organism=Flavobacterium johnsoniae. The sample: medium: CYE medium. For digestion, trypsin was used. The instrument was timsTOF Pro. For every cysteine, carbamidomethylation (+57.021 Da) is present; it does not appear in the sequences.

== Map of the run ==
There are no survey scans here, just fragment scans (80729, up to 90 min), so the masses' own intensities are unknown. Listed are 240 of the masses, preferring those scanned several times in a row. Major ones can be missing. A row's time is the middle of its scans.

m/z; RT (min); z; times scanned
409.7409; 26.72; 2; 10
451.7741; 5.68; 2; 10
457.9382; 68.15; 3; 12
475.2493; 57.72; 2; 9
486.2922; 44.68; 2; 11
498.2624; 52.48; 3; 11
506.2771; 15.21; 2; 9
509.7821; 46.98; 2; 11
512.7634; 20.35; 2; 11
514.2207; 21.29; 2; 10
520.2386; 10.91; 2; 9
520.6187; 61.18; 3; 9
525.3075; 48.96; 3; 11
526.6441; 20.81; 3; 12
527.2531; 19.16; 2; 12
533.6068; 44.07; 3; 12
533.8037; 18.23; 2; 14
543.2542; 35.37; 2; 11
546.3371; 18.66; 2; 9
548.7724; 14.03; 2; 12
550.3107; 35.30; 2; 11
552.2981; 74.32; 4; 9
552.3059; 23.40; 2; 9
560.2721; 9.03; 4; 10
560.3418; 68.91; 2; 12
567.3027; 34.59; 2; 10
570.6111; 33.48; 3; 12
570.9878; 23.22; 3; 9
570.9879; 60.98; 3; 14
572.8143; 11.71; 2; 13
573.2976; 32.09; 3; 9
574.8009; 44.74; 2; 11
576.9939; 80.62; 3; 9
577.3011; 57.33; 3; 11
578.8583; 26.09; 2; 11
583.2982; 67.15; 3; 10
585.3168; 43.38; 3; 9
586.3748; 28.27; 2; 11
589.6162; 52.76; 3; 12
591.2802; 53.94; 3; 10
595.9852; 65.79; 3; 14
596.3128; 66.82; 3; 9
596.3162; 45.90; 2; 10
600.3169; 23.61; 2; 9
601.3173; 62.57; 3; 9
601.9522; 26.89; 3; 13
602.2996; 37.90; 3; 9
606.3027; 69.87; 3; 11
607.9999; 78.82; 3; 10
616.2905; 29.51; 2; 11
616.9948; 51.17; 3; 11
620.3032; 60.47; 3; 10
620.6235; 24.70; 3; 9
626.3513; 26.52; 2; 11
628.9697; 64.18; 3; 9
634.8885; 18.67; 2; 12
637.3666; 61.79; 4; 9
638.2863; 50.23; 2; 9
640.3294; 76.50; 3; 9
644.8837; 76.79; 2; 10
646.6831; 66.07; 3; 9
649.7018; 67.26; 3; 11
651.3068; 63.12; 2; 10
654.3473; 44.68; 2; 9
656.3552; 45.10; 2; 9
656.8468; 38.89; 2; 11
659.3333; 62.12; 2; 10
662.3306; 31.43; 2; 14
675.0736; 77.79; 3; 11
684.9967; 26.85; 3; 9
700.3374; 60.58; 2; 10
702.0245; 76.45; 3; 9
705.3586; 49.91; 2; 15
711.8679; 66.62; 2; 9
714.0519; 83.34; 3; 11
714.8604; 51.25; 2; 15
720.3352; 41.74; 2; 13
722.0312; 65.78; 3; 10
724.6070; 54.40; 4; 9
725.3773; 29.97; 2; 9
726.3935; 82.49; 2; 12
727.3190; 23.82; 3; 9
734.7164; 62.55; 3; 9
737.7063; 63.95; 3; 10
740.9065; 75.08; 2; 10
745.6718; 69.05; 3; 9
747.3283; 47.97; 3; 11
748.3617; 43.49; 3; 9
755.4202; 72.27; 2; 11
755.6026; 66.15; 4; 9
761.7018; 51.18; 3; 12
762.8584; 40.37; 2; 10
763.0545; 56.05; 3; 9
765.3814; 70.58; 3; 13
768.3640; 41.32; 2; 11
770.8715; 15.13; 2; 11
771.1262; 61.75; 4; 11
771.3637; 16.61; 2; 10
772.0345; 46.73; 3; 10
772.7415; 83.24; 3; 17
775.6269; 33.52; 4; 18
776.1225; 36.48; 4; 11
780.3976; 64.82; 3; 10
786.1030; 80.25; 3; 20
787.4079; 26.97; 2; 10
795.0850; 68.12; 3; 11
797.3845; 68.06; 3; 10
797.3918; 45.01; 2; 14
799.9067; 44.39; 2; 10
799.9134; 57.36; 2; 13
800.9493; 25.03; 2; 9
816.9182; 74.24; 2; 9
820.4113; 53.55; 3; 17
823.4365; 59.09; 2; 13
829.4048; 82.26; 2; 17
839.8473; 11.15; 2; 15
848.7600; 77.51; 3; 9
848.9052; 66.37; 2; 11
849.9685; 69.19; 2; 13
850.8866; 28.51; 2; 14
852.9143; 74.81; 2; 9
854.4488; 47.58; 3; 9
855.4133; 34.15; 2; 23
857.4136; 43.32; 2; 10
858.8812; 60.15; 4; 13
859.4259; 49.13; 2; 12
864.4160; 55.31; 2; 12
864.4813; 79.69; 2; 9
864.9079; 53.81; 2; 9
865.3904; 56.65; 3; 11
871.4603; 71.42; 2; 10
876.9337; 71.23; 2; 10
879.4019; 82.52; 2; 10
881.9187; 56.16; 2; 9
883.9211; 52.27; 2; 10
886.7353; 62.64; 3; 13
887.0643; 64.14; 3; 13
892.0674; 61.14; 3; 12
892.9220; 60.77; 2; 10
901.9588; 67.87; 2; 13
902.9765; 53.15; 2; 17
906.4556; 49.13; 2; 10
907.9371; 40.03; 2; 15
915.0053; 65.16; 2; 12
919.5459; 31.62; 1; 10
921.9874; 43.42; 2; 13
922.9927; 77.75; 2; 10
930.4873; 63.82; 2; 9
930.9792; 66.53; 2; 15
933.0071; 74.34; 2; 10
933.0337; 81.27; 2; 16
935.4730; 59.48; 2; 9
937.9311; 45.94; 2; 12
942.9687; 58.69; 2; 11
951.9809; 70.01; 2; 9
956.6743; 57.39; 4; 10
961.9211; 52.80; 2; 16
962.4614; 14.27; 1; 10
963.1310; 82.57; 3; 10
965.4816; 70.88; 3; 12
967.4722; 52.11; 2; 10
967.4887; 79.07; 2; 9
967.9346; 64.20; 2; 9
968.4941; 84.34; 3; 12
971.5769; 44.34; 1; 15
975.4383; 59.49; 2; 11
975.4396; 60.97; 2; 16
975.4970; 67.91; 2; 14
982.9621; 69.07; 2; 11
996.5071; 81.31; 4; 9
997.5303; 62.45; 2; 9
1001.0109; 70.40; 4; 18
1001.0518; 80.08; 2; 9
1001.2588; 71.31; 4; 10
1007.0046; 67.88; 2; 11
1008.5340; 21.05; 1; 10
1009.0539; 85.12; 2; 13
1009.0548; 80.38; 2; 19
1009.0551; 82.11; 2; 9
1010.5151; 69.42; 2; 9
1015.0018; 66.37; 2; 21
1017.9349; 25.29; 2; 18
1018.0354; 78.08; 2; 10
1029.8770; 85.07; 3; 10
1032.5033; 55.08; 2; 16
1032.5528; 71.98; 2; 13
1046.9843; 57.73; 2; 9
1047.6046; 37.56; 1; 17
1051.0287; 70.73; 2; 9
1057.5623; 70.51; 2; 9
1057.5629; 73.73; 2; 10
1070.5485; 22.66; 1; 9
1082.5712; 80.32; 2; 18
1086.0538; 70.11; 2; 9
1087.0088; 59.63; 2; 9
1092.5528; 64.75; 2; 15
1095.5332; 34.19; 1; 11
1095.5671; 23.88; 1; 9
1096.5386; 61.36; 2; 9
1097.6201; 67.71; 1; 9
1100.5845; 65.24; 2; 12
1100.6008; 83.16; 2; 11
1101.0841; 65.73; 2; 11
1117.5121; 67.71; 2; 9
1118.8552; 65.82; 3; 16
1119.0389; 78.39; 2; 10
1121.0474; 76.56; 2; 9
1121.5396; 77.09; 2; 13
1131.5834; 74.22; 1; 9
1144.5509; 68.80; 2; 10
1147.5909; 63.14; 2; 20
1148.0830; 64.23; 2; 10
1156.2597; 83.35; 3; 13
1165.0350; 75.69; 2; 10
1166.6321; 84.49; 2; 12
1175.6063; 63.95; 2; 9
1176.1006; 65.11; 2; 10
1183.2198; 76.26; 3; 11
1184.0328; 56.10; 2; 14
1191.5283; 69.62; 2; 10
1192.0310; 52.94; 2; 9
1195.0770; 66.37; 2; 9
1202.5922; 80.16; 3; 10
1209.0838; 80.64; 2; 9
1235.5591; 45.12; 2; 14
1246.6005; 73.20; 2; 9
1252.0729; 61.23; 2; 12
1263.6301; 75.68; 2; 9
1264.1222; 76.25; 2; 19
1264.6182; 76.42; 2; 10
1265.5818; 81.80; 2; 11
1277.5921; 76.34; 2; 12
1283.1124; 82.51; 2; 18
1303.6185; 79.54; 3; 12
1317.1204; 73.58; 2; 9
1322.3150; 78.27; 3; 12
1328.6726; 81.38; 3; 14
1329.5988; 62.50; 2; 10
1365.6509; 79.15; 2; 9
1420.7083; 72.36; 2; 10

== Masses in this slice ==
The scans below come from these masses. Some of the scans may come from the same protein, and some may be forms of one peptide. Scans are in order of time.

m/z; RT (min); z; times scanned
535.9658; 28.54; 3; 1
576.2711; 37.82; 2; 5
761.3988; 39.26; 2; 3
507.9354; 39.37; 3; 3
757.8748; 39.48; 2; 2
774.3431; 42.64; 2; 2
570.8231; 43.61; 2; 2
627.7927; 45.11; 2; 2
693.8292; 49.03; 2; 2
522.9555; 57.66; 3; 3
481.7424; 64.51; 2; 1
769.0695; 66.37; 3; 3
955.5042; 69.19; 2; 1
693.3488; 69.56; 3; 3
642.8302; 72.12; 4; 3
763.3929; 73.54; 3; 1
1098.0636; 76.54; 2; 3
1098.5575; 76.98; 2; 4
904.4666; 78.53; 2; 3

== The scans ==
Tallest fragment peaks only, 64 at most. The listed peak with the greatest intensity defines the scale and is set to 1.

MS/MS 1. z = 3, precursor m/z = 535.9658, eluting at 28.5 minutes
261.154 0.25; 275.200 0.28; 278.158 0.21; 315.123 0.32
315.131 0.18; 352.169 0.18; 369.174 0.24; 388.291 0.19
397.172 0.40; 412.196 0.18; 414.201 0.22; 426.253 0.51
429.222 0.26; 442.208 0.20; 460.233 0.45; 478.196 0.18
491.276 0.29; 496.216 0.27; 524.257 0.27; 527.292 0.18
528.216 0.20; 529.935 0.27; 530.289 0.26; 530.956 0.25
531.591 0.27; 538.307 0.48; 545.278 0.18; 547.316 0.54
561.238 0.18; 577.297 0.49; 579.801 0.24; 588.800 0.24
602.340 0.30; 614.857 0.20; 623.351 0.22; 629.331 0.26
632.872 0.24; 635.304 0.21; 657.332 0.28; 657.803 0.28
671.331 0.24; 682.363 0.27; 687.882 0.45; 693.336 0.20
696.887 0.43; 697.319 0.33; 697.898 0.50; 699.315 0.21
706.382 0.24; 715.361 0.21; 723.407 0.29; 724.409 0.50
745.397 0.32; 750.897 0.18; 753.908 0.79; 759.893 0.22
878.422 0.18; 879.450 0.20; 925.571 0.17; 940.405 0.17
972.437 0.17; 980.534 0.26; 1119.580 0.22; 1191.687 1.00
Peptide matches: none found

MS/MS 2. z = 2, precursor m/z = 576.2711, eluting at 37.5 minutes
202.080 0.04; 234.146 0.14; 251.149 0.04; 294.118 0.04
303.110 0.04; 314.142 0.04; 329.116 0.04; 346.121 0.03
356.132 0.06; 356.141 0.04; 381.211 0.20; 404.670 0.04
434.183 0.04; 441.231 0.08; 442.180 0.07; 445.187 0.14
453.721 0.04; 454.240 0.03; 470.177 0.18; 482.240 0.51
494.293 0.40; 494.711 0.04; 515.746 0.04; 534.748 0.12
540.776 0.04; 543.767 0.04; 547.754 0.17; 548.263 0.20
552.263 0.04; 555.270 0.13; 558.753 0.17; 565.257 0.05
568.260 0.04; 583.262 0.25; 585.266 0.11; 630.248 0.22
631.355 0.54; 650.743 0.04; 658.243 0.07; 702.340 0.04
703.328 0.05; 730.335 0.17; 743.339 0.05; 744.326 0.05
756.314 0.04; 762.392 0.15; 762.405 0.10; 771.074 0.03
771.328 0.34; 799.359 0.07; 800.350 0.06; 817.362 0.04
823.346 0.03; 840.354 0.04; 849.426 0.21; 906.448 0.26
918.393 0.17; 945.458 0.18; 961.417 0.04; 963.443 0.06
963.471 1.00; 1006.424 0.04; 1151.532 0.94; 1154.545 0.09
Peptide matches:
1) GMGGSMHIFSK	99%
Source protein: Pyruvate dehydrogenase E1 component subunit alpha (pdhA, A0A1M5GET3)
Peak labels: {"234.15": "y2+", "381.21": "y3+", "494.29": "y4+", "631.36": "y5+", "762.39": "y6+", "849.43": "y7+", "906.45": "y8+", "453.72": "y8++", "963.47": "y9+", "482.24": "y9++", "547.75": "y10++", "303.11": "b4+", "658.24": "b7+", "771.33": "b8+", "918.39": "b9+", "945.46": "y9-H2O+", "630.25": "a7+", "1151.53": "precursor+", "202.08": "internal-GGS", "251.15": "internal-HI"}

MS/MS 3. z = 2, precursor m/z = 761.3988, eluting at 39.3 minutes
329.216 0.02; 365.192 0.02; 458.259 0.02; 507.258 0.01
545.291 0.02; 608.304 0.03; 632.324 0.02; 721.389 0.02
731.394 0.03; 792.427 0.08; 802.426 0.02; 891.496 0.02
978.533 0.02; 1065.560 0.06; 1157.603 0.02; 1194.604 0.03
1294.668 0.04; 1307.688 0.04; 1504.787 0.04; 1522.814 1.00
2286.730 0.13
Peptide matches:
1) INHPSEVLELDQK	90%
Source protein: 30S ribosomal protein S1 (SAMN05444388_11595, A0A1M6TFV7)
Peak labels: {"632.32": "y5+", "1157.60": "y10+", "1294.67": "y11+", "365.19": "b3+"}
Probably mixed in: SKLESSVAITTMGAK (2+), giving b3+ 329.22, b4+ 458.26, y5+ 507.26, b5+ 545.29, y6+ 608.30, y7+ 721.39, b7+ 731.39, y8+ 792.43, b8+ 802.43, y9+ 891.50, y10+ 978.53, y11+ 1065.56, y12+ 1194.60, y13+ 1307.69

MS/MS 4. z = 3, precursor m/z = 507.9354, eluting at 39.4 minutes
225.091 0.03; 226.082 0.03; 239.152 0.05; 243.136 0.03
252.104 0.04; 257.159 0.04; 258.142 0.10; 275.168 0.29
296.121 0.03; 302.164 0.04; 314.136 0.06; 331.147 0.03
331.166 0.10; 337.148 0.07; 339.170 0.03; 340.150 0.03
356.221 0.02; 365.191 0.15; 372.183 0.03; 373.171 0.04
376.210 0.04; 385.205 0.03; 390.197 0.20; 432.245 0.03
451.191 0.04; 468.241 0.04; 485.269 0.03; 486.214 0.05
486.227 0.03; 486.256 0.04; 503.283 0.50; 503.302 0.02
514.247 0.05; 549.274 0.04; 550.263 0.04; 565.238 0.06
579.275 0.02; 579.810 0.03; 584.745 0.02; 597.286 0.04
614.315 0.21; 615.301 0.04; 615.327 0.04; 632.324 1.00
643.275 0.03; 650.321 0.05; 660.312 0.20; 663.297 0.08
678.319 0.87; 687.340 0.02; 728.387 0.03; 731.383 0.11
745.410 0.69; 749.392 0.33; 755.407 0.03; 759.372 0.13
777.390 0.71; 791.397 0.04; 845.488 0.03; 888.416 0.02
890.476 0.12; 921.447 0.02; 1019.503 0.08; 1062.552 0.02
Peptide matches:
1) INHPSEVLELDQK	99%
Source protein: 30S ribosomal protein S1 (SAMN05444388_11595, A0A1M6TFV7)
Peak labels: {"275.17": "y2+", "390.20": "y3+", "503.28": "y4+", "632.32": "y5+", "745.41": "y6+", "365.19": "b3+", "549.27": "b5+", "678.32": "b6+", "777.39": "b7+", "890.48": "b8+", "1019.50": "b9+", "257.16": "y2-H2O+", "258.14": "y2-NH3+", "372.18": "y3-H2O+", "373.17": "y3-NH3+", "485.27": "y4-H2O+", "486.26": "y4-NH3+", "243.14": "y4-H2O++", "614.32": "y5-H2O+", "615.30": "y5-NH3+", "728.39": "y6-NH3+", "660.31": "b6-H2O+", "331.15": "b6-NH3++", "759.37": "b7-H2O+", "650.32": "a6+", "749.39": "a7+", "314.14": "internal-PSE", "451.19": "internal-HPSE", "486.21": "internal-ELDQ"}

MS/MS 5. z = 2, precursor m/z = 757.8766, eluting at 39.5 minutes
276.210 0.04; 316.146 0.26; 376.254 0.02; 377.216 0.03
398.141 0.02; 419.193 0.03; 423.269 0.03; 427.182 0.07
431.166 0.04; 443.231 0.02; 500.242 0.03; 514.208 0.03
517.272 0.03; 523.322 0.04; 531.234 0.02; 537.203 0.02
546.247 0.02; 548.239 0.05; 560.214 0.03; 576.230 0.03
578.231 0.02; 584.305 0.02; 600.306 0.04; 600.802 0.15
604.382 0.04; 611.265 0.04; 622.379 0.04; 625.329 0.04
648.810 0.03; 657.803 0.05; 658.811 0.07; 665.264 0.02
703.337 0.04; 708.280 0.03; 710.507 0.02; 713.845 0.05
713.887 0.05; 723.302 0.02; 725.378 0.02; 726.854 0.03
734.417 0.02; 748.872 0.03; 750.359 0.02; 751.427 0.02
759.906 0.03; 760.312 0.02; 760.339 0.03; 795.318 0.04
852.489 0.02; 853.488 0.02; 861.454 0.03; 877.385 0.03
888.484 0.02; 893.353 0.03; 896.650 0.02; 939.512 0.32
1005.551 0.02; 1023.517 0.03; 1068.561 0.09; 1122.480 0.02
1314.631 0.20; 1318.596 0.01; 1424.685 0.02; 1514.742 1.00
Peptide matches:
1) TVDMESTEVFTKK	99%
Source protein: Alpha-S2-casein (CSN1S2, P02663, Bos taurus), a common contaminant
Peak labels: {"376.25": "y3+", "523.32": "y4+", "751.43": "y6+", "852.49": "y7+", "939.51": "y8+", "1068.56": "y9+", "600.31": "y10++", "1314.63": "y11+", "657.80": "y11++", "316.15": "b3+", "576.23": "b5+", "893.35": "b8+", "604.38": "y5-H2O+", "734.42": "y6-NH3+", "648.81": "y11-H2O++", "548.24": "a5+", "748.87": "precursor-H2O++", "1514.74": "precursor+", "377.22": "internal-FTK", "853.49": "y7+ M+1"}

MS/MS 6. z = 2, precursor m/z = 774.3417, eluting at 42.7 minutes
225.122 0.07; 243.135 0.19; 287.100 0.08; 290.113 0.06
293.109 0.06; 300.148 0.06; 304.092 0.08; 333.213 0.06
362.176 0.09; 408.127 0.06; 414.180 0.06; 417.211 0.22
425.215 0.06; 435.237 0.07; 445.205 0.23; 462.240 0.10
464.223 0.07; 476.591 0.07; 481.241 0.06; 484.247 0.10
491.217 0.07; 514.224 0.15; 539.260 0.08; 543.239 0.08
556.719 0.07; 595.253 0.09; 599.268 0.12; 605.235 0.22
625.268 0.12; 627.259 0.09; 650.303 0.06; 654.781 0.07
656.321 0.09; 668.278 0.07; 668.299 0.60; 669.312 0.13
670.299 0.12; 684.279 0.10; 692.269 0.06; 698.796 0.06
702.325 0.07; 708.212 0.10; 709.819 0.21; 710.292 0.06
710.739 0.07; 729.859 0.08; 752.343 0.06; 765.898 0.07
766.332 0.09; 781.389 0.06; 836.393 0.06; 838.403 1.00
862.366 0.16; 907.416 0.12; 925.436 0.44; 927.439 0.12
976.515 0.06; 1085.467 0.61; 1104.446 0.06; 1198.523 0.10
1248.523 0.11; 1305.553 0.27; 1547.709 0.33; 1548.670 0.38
Peptide matches:
1) ELGYCSGIENYSR	99%
Source protein: UvrABC system protein B (uvrB, A5FHX1)
Peak labels: {"425.22": "y3+", "539.26": "y4+", "668.30": "y5+", "781.39": "y6+", "838.40": "y7+", "925.44": "y8+", "1085.47": "y9+", "543.24": "y9++", "1248.52": "y10+", "1305.55": "y11+", "709.82": "y12++", "243.14": "b2+", "710.29": "b6+", "907.42": "y8-H2O+", "225.12": "b2-H2O+", "445.21": "b4-H2O+", "605.24": "b5-H2O+", "692.27": "b6-H2O+", "862.37": "b8-H2O+"}

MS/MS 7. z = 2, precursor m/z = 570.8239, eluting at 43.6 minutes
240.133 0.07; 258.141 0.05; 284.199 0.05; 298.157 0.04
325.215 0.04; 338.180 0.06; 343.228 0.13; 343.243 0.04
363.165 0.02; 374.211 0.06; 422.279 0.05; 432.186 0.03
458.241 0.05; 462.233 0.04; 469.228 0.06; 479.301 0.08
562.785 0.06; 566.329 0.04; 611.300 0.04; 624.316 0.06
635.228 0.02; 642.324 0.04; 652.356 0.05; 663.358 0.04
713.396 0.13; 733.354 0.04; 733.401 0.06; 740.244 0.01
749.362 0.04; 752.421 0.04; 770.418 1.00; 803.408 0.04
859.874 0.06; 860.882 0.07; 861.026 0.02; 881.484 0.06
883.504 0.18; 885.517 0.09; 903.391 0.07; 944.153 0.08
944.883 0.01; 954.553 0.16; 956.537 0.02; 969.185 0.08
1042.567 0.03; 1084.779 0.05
Peptide matches:
1) VSAIGFSGFKK	99%
Source protein: TonB-dependent receptor, plug (Fjoh_4269, A5FBZ7)
Peak labels: {"422.28": "y3+", "479.30": "y4+", "566.33": "y5+", "713.40": "y6+", "770.42": "y7+", "883.50": "y8+", "954.55": "y9+", "258.14": "b3+", "752.42": "y7-H2O+", "240.13": "b3-H2O+"}

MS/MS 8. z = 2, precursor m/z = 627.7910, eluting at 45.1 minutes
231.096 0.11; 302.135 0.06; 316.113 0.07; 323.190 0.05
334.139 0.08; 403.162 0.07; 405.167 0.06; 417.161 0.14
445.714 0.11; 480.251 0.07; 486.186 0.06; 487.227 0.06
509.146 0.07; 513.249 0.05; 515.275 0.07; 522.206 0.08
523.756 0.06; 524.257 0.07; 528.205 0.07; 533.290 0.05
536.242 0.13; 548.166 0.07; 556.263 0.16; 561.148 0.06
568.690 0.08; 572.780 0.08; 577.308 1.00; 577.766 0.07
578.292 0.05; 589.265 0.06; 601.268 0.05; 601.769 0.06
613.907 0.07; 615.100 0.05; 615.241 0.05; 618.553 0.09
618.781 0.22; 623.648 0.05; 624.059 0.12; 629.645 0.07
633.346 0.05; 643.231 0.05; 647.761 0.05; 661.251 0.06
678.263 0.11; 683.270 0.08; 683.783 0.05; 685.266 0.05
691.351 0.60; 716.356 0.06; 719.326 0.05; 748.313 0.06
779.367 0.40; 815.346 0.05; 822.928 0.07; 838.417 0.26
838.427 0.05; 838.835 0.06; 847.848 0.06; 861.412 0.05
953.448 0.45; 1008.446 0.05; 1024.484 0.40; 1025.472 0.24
Peptide matches:
1) TEADFNPGTFR	99%
Source protein: UvrABC system protein B (uvrB, A5FHX1)
Peak labels: {"480.25": "y4+", "577.31": "y5+", "691.35": "y6+", "838.42": "y7+", "953.45": "y8+", "1024.48": "y9+", "231.10": "b2+", "302.14": "b3+", "417.16": "b4+", "678.26": "b6+", "661.25": "b6-NH3+", "618.78": "precursor-H2O++", "316.11": "internal-EAD", "334.14": "internal-ADF"}

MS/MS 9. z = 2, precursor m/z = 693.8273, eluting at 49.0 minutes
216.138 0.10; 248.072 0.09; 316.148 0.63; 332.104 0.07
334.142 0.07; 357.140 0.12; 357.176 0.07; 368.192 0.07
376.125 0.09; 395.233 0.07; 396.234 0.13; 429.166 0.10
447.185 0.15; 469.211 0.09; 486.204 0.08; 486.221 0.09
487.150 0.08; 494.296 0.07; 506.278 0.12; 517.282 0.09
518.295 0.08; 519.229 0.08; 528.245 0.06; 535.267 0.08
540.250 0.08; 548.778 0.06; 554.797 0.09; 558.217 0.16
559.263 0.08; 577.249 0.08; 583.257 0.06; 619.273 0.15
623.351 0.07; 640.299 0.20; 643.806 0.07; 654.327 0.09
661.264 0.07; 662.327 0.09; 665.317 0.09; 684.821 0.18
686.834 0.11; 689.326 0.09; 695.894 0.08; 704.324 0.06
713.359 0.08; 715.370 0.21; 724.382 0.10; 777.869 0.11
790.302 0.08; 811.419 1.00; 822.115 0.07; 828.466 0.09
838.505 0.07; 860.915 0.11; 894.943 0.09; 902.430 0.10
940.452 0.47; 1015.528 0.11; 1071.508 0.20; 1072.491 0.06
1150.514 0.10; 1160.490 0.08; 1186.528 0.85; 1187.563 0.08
Relative to scan 5, the neutral mass is about 128.10 Da lighter. Shared peaks include scan 5's b3+. Shifted by that mass: that scan's y4+ to 395.23 (y3+ here), y7+ to 724.38 (y6+ here), y8+ to 811.42 (y7+ here), y9+ to 940.45 (y8+ here), y11+ to 1186.53 (y10+ here).
Peptide matches:
1) TVDMESTEVFTK	99%
Source protein: Alpha-S2-casein (CSN1S2, P02663, Bos taurus), a common contaminant
Peak labels: {"395.23": "y3+", "494.30": "y4+", "623.35": "y5+", "724.38": "y6+", "811.42": "y7+", "940.45": "y8+", "1071.51": "y9+", "1186.53": "y10+", "316.15": "b3+", "447.19": "b4+", "558.22": "b5-H2O+", "684.82": "precursor-H2O++"}

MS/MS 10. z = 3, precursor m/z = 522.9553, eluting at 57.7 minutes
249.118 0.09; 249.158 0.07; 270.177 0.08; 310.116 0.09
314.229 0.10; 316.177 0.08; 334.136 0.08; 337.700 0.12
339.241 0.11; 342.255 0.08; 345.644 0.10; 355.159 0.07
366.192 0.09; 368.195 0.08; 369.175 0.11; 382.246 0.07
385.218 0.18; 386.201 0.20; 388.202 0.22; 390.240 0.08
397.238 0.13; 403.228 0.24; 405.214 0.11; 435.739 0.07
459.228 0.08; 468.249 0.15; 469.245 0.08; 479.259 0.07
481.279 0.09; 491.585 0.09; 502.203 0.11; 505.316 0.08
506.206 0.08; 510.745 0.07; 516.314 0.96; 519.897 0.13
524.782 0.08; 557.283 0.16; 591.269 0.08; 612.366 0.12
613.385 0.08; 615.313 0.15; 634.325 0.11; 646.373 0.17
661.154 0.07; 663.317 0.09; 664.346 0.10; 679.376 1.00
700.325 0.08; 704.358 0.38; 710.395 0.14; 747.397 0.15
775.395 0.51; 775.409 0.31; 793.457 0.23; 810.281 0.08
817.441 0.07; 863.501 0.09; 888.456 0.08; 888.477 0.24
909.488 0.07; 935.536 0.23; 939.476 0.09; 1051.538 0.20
Peptide matches:
1) FEDKLAALYIQQK	99%
Source protein: Pyruvate dehydrogenase E1 component subunit alpha (pdhA, A0A1M5GET3)
Peak labels: {"403.23": "y3+", "516.31": "y4+", "679.38": "y5+", "863.50": "y7+", "710.40": "y12++", "704.36": "b6+", "775.40": "b7+", "388.20": "b7++", "888.48": "b8+", "1051.54": "b9+", "385.22": "y3-H2O+", "386.20": "y3-NH3+", "615.31": "b5-H2O+", "435.74": "b8-H2O++", "747.40": "a7+", "390.24": "internal-LYI", "405.21": "internal-YIQ"}

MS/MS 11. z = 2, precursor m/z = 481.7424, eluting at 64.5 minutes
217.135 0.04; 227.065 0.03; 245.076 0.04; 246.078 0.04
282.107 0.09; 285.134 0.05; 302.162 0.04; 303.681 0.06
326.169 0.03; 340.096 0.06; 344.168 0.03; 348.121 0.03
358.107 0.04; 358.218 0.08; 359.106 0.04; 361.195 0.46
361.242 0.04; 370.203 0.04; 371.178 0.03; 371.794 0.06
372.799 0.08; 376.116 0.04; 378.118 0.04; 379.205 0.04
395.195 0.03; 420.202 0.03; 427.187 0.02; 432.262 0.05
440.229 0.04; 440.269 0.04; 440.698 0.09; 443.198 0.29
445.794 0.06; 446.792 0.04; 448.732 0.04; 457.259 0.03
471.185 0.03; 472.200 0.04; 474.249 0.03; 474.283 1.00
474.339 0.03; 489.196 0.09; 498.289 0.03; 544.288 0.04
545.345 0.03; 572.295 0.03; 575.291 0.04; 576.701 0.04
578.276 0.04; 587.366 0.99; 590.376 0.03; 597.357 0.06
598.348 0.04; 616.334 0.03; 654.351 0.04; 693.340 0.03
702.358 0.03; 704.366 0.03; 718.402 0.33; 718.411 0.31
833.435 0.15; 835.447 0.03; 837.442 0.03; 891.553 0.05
Peptide matches:
1) EDMLLWR	99%
Source protein: Pyruvate dehydrogenase E1 component subunit alpha (pdhA, A0A1M5GET3)
Peak labels: {"361.20": "y2+", "474.28": "y3+", "587.37": "y4+", "718.41": "y5+", "833.44": "y6+", "245.08": "b2+", "376.12": "b3+", "489.20": "b4+", "344.17": "y2-NH3+", "457.26": "y3-NH3+", "227.07": "b2-H2O+", "358.11": "b3-H2O+", "471.19": "b4-H2O+", "348.12": "a3+", "358.22": "internal-MLL"}

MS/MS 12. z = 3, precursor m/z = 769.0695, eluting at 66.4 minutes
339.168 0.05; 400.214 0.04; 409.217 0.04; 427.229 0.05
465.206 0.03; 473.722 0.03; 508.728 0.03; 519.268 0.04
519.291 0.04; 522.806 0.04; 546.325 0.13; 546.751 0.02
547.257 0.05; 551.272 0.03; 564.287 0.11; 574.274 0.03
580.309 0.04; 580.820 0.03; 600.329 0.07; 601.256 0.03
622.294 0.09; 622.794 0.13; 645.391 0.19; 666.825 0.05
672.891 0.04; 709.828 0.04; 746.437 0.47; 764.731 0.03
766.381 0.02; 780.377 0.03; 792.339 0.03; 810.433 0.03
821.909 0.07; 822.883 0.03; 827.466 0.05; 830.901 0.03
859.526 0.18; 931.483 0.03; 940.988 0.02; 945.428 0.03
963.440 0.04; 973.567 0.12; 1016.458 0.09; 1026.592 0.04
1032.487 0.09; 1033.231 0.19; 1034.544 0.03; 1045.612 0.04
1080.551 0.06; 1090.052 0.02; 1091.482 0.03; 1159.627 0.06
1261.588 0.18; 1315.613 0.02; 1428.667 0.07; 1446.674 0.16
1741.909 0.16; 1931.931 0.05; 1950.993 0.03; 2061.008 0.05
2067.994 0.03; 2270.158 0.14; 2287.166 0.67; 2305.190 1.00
Peptide matches:
1) QLNAHPWDALDANLTVGDKVK	99%
Source protein: 30S ribosomal protein S1 (SAMN05444388_11595, A0A1M6TFV7)
Peak labels: {"546.33": "y5+", "645.39": "y6+", "746.44": "y7+", "859.53": "y8+", "973.57": "y9+", "522.81": "y10++", "1159.63": "y11+", "580.31": "y11++", "1741.91": "y16+", "427.23": "b4+", "564.29": "b5+", "1261.59": "b11+", "666.83": "b12++", "1446.67": "b13+", "780.38": "b14++", "830.90": "b15++", "1931.93": "b18+", "1026.59": "y10-H2O+", "931.48": "y17-NH3++", "1080.55": "y20-NH3++", "339.17": "b3-NH3+", "409.22": "b4-H2O+", "547.26": "b5-NH3+", "945.43": "b8-NH3+", "1016.46": "b9-NH3+", "508.73": "b9-NH3++", "622.29": "b11-H2O++", "622.79": "b11-NH3++", "1315.61": "b12-NH3+", "1428.67": "b13-H2O+", "821.91": "b15-H2O++", "2305.19": "precursor+"}

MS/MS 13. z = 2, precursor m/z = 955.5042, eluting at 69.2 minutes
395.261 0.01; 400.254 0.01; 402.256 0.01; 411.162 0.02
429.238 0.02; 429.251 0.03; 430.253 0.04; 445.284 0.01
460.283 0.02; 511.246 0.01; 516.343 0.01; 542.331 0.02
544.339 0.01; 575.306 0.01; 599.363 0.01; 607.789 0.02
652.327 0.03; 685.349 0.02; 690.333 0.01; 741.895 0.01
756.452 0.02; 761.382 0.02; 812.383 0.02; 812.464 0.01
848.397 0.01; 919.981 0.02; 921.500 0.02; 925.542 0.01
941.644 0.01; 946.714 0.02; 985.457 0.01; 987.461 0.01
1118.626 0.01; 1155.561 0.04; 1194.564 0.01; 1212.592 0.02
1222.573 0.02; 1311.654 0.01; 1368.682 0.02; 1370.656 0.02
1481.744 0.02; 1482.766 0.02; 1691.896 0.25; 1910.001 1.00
Peptide matches:
1) AFPIIGVGGIHSADDAIEK	99%
Source protein: Dihydroorotate dehydrogenase (quinone) (pyrD, A5FHT2)
Peak labels: {"460.28": "y4+", "575.31": "y5+", "690.33": "y6+", "761.38": "y7+", "848.40": "y8+", "985.46": "y9+", "1155.56": "y11+", "1212.59": "y12+", "1311.65": "y13+", "1368.68": "y14+", "1481.74": "y15+", "1691.90": "y17+", "919.98": "y18++", "429.25": "b4+", "542.33": "b5+", "599.36": "b6+", "812.46": "b9+", "925.54": "b10+", "1194.56": "y12-H2O+", "1910.00": "precursor+", "411.16": "internal-HSAD"}

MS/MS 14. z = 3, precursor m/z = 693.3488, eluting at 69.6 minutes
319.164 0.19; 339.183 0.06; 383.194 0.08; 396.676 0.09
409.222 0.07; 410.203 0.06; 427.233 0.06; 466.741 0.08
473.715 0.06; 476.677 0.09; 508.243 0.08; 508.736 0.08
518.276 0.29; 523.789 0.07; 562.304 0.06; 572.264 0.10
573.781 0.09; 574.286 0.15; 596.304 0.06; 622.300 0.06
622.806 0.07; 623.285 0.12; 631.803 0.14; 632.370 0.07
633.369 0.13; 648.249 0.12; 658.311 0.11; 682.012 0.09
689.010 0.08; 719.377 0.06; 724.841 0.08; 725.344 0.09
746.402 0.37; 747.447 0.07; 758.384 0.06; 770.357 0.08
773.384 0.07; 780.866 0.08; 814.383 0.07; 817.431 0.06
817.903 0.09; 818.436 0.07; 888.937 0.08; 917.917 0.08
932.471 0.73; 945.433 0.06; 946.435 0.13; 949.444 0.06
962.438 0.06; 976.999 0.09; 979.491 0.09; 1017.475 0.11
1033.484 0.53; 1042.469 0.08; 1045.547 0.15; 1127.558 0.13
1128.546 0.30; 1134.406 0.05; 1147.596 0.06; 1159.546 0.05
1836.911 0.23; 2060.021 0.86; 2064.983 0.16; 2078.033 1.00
Relative to scan 12, the neutral mass is about 227.16 Da lighter. Recurring here: scan 12's b4+. Shifted by that mass, divided by the ion's charge: scan 12's y5+ to 319.16 (y3+ here), y8+ to 632.37 (y6+ here), y9+ to 746.40 (y7+ here), y10++ to 409.22 (y8++ here), y11+ to 932.47 (y9+ here).
Peptide matches:
1) QLNAHPWDALDANLTVGDK	99%
Source protein: 30S ribosomal protein S1 (SAMN05444388_11595, A0A1M6TFV7)
Peak labels: {"319.16": "y3+", "632.37": "y6+", "746.40": "y7+", "817.43": "y8+", "409.22": "y8++", "932.47": "y9+", "466.74": "y9++", "1045.55": "y10+", "1836.91": "y17+", "427.23": "b4+", "962.44": "b8+", "1033.48": "b9+", "573.78": "b10++", "817.90": "y15-NH3++", "410.20": "b4-NH3+", "945.43": "b8-NH3+", "508.24": "b9-H2O++", "508.74": "b9-NH3++", "1128.55": "b10-H2O+", "622.30": "b11-H2O++", "658.31": "b12-NH3++", "2078.03": "precursor+", "622.81": "b11-H2O++ M+1"}

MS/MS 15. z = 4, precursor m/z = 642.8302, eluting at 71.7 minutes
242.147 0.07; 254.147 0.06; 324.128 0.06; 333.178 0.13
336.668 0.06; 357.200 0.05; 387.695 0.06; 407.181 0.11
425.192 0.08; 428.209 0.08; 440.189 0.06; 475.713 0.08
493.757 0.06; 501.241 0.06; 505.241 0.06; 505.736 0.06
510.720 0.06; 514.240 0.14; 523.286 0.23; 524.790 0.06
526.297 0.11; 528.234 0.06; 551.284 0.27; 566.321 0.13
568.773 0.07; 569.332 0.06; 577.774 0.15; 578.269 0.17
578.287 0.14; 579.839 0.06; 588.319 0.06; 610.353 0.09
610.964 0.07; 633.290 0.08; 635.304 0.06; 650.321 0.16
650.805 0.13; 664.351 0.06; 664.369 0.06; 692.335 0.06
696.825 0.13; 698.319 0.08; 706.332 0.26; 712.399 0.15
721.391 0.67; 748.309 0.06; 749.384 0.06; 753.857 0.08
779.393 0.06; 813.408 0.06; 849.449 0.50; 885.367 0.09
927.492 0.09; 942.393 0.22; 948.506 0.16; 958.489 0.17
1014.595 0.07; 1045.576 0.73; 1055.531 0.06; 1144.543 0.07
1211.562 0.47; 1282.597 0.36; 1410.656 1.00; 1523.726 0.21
Peptide matches:
1) EHGFYGGHGIVGAQIPVGAGIAFADK	99%
Source protein: Pyruvate dehydrogenase E1 component subunit alpha (pdhA, A0A1M5GET3)
Peak labels: {"333.18": "y3+", "551.28": "y5+", "664.37": "y6+", "721.39": "y7+", "849.45": "y9+", "948.51": "y10+", "1045.58": "y11+", "523.29": "y11++", "579.84": "y12++", "324.13": "b3+", "748.31": "b7+", "885.37": "b8+", "942.39": "b9+", "528.23": "b10++", "577.77": "b11++", "1211.56": "b12+", "1282.60": "b13+", "428.21": "b13+++", "1410.66": "b14+", "1523.73": "b15+", "568.77": "b11-H2O++", "696.83": "b14-H2O++", "753.86": "b15-NH3++"}

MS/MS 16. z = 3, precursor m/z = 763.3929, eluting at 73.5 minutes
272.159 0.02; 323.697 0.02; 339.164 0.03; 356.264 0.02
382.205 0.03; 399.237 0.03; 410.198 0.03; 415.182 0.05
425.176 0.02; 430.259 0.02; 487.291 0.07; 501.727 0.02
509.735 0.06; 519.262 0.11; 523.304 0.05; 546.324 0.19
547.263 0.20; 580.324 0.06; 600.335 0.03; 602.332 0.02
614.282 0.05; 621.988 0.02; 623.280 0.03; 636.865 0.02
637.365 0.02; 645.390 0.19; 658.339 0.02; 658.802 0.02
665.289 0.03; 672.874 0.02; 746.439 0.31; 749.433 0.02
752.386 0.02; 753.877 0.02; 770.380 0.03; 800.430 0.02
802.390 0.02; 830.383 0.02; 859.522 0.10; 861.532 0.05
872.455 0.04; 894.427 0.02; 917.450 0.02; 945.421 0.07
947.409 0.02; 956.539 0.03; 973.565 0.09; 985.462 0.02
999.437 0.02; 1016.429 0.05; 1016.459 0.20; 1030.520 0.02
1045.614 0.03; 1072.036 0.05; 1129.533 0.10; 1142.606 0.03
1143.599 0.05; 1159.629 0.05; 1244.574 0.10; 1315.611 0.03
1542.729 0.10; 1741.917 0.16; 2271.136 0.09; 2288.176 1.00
Against scan 12, this peptide measures about 17.03 Da lighter. Recurring here: scan 12's y5+, y6+, y7+, y8+, y9+, y11+, y11++ and y16+. Moved by the same mass: that scan's b4+ to 410.20, b5+ to 547.26, b11+ to 1244.57.
Peptide matches:
1) (-17.03)-QLNAHPWDALDANLTVGDKVK	99%
Source protein: 30S ribosomal protein S1 (SAMN05444388_11595, A0A1M6TFV7)
Peak labels: {"546.32": "y5+", "645.39": "y6+", "746.44": "y7+", "859.52": "y8+", "430.26": "y8++", "973.57": "y9+", "487.29": "y9++", "1159.63": "y11+", "580.32": "y11++", "636.87": "y12++", "1741.92": "y16+", "339.16": "b3+", "410.20": "b4+", "547.26": "b5+", "830.38": "b7+", "945.42": "b8+", "1016.46": "b9+", "1129.53": "b10+", "1244.57": "b11+", "1315.61": "b12+", "1542.73": "b14+", "356.26": "y3-H2O+", "956.54": "y9-NH3+", "1142.61": "y11-NH3+", "999.44": "b9-NH3+", "614.28": "b11-NH3++", "382.21": "a4+", "519.26": "a5+", "2288.18": "precursor+", "415.18": "internal-DALD", "637.37": "y12++ M+1"}

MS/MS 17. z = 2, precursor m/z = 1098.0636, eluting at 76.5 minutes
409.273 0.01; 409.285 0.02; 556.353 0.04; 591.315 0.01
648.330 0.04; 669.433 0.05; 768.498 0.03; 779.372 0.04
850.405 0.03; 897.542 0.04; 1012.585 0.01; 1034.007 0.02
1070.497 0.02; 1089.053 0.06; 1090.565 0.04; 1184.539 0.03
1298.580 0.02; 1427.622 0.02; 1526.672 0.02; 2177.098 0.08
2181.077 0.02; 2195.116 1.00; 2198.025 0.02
Peptide matches:
1) LPVVFIVENNGYAMGTSVER	99%
Source protein: Pyruvate dehydrogenase E1 component subunit alpha (pdhA, A0A1M5GET3)
Peak labels: {"591.32": "y5+", "648.33": "y6+", "779.37": "y7+", "850.41": "y8+", "1070.50": "y10+", "1184.54": "y11+", "1298.58": "y12+", "1427.62": "y13+", "1526.67": "y14+", "409.29": "b4+", "556.35": "b5+", "669.43": "b6+", "768.50": "b7+", "897.54": "b8+", "1089.05": "precursor-H2O++", "2195.12": "precursor+"}

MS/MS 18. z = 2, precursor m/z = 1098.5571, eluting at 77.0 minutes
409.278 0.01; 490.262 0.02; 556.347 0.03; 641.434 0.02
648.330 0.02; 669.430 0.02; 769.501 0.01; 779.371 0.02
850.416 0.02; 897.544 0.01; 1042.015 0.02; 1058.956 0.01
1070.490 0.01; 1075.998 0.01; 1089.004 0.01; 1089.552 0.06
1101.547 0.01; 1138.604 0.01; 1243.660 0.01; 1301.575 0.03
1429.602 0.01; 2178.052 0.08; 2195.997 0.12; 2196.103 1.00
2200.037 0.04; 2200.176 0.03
Compared with scan 17, this peptide measures about 0.99 Da heavier. Shared peaks include that scan's b4+, b5+, b6+, b8+, y6+, y7+, y8+ and y10+.
Peptide matches:
1) LPVVFIVENN(+0.98)GYAMGTSVER	75%
2) LPVVFIVEN(+0.98)NGYAMGTSVER	15%
Source protein: Pyruvate dehydrogenase E1 component subunit alpha (pdhA, A0A1M5GET3)
Peak labels (first sequence): {"490.26": "y4+", "648.33": "y6+", "779.37": "y7+", "850.42": "y8+", "1070.49": "y10+", "1042.02": "y19++", "409.28": "b4+", "556.35": "b5+", "669.43": "b6+", "897.54": "b8+", "641.43": "a6+", "1089.55": "precursor-H2O++", "2196.10": "precursor+"}

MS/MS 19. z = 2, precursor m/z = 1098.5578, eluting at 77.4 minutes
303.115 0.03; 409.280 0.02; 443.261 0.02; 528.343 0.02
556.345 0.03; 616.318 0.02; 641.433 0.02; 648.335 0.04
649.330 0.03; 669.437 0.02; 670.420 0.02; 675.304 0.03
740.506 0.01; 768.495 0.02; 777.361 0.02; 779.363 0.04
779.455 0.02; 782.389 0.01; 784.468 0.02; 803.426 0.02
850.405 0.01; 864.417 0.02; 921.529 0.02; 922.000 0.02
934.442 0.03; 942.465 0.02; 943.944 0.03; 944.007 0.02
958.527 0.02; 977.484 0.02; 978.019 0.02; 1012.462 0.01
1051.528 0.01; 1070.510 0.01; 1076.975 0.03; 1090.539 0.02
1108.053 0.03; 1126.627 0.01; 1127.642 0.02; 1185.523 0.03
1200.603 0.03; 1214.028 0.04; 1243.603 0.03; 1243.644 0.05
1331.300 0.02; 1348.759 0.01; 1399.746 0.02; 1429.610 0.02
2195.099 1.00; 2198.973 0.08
Against scan 17, this peptide measures about 0.99 Da heavier. Shared peaks include that scan's b4+, b5+, b6+, b7+, y6+, y7+, y8+ and y10+. Shifted by that mass: that scan's y11+ to 1185.52.
Peptide matches:
1) LPVVFIVENN(+0.98)GYAMGTSVER	85%
Source protein: Pyruvate dehydrogenase E1 component subunit alpha (pdhA, A0A1M5GET3)
Peak labels: {"648.34": "y6+", "779.36": "y7+", "850.41": "y8+", "1070.51": "y10+", "1185.52": "y11+", "943.94": "y17++", "409.28": "b4+", "556.35": "b5+", "669.44": "b6+", "768.50": "b7+", "1126.63": "b10+", "1399.75": "b13-H2O+", "641.43": "a6+", "740.51": "a7+"}

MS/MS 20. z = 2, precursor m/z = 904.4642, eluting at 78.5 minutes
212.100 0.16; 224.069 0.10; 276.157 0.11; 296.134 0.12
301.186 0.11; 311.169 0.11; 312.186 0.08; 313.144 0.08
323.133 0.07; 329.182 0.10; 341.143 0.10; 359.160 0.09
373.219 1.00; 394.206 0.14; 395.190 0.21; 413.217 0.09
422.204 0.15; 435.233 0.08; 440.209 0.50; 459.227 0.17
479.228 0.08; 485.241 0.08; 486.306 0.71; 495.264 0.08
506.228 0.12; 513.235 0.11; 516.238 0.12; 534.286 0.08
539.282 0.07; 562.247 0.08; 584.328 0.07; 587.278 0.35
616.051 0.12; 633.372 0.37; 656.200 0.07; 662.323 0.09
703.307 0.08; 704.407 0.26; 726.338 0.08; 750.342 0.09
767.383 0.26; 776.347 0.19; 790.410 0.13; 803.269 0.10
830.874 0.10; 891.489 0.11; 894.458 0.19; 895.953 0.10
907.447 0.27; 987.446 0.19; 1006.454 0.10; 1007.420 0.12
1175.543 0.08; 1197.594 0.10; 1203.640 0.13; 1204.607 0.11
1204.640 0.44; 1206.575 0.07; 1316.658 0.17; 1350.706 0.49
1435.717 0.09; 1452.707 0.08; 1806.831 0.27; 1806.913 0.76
Peptide matches:
1) GATVEFGDDIVAFIPTR	99%
Source protein: 30S ribosomal protein S1 (SAMN05444388_11595, A0A1M6TFV7)
Peak labels: {"373.22": "y3+", "486.31": "y4+", "633.37": "y5+", "704.41": "y6+", "1203.64": "y11+", "1350.71": "y12+", "329.18": "b4+", "662.32": "b7+", "1175.54": "b12+", "1435.72": "b14+", "212.10": "b3-H2O+", "311.17": "b4-H2O+", "440.21": "b5-H2O+", "587.28": "b6-H2O+", "987.45": "b10-H2O+", "301.19": "a4+", "895.95": "precursor-NH3++"}

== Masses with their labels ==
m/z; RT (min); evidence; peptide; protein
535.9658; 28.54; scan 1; unknown; -
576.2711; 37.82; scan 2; GMGGSMHIFSK; pdhA
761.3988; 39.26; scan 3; INHPSEVLELDQK; 30S ribosomal protein S1 (A0A1M6TFV7)
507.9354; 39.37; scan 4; INHPSEVLELDQK; 30S ribosomal protein S1 (A0A1M6TFV7)
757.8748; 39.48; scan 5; TVDMESTEVFTKK; CSN1S2 of Bos taurus, a contaminant
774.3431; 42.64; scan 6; ELGYCSGIENYSR; uvrB
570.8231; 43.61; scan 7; VSAIGFSGFKK; TonB-dependent receptor, plug (A5FBZ7)
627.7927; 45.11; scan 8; TEADFNPGTFR; uvrB
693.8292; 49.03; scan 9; TVDMESTEVFTK; CSN1S2 of Bos taurus, a contaminant
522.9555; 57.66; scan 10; FEDKLAALYIQQK; pdhA
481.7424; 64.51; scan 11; EDMLLWR; pdhA
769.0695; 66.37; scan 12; QLNAHPWDALDANLTVGDKVK; 30S ribosomal protein S1 (A0A1M6TFV7)
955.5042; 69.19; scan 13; AFPIIGVGGIHSADDAIEK; pyrD
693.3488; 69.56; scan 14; QLNAHPWDALDANLTVGDK; 30S ribosomal protein S1 (A0A1M6TFV7)
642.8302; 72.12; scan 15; EHGFYGGHGIVGAQIPVGAGIAFADK; pdhA
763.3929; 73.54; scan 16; (-17.03)-QLNAHPWDALDANLTVGDKVK; 30S ribosomal protein S1 (A0A1M6TFV7)
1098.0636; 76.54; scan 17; LPVVFIVENNGYAMGTSVER; pdhA
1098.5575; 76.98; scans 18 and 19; LPVVFIVENN(+0.98)GYAMGTSVER; pdhA
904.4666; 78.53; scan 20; GATVEFGDDIVAFIPTR; 30S ribosomal protein S1 (A0A1M6TFV7)

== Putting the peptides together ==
- Scans 2, 10, 11, 15, 17, 18 and 19: 5 peptides of Pyruvate dehydrogenase E1 component subunit alpha (pdhA, A0A1M5GET3). These scans cover residues 14-20, 22-34, 97-133 and 167-186 of its 332 residues.
- Scans 3, 4, 12, 14, 16 and 20: 4 peptides of 30S ribosomal protein S1 (SAMN05444388_11595, A0A1M6TFV7). These scans cover residues 253-265, 286-306 and 490-506 of its 591 residues.
- Scans 5 and 9: 2 peptides of Alpha-S2-casein (CSN1S2, P02663, Bos taurus), a common contaminant. These scans cover residues 153-165 of its 222 residues.
- Scans 6 and 8: 2 peptides of UvrABC system protein B (uvrB, A5FHX1). These scans cover residues 183-193 and 297-309 of its 663 residues.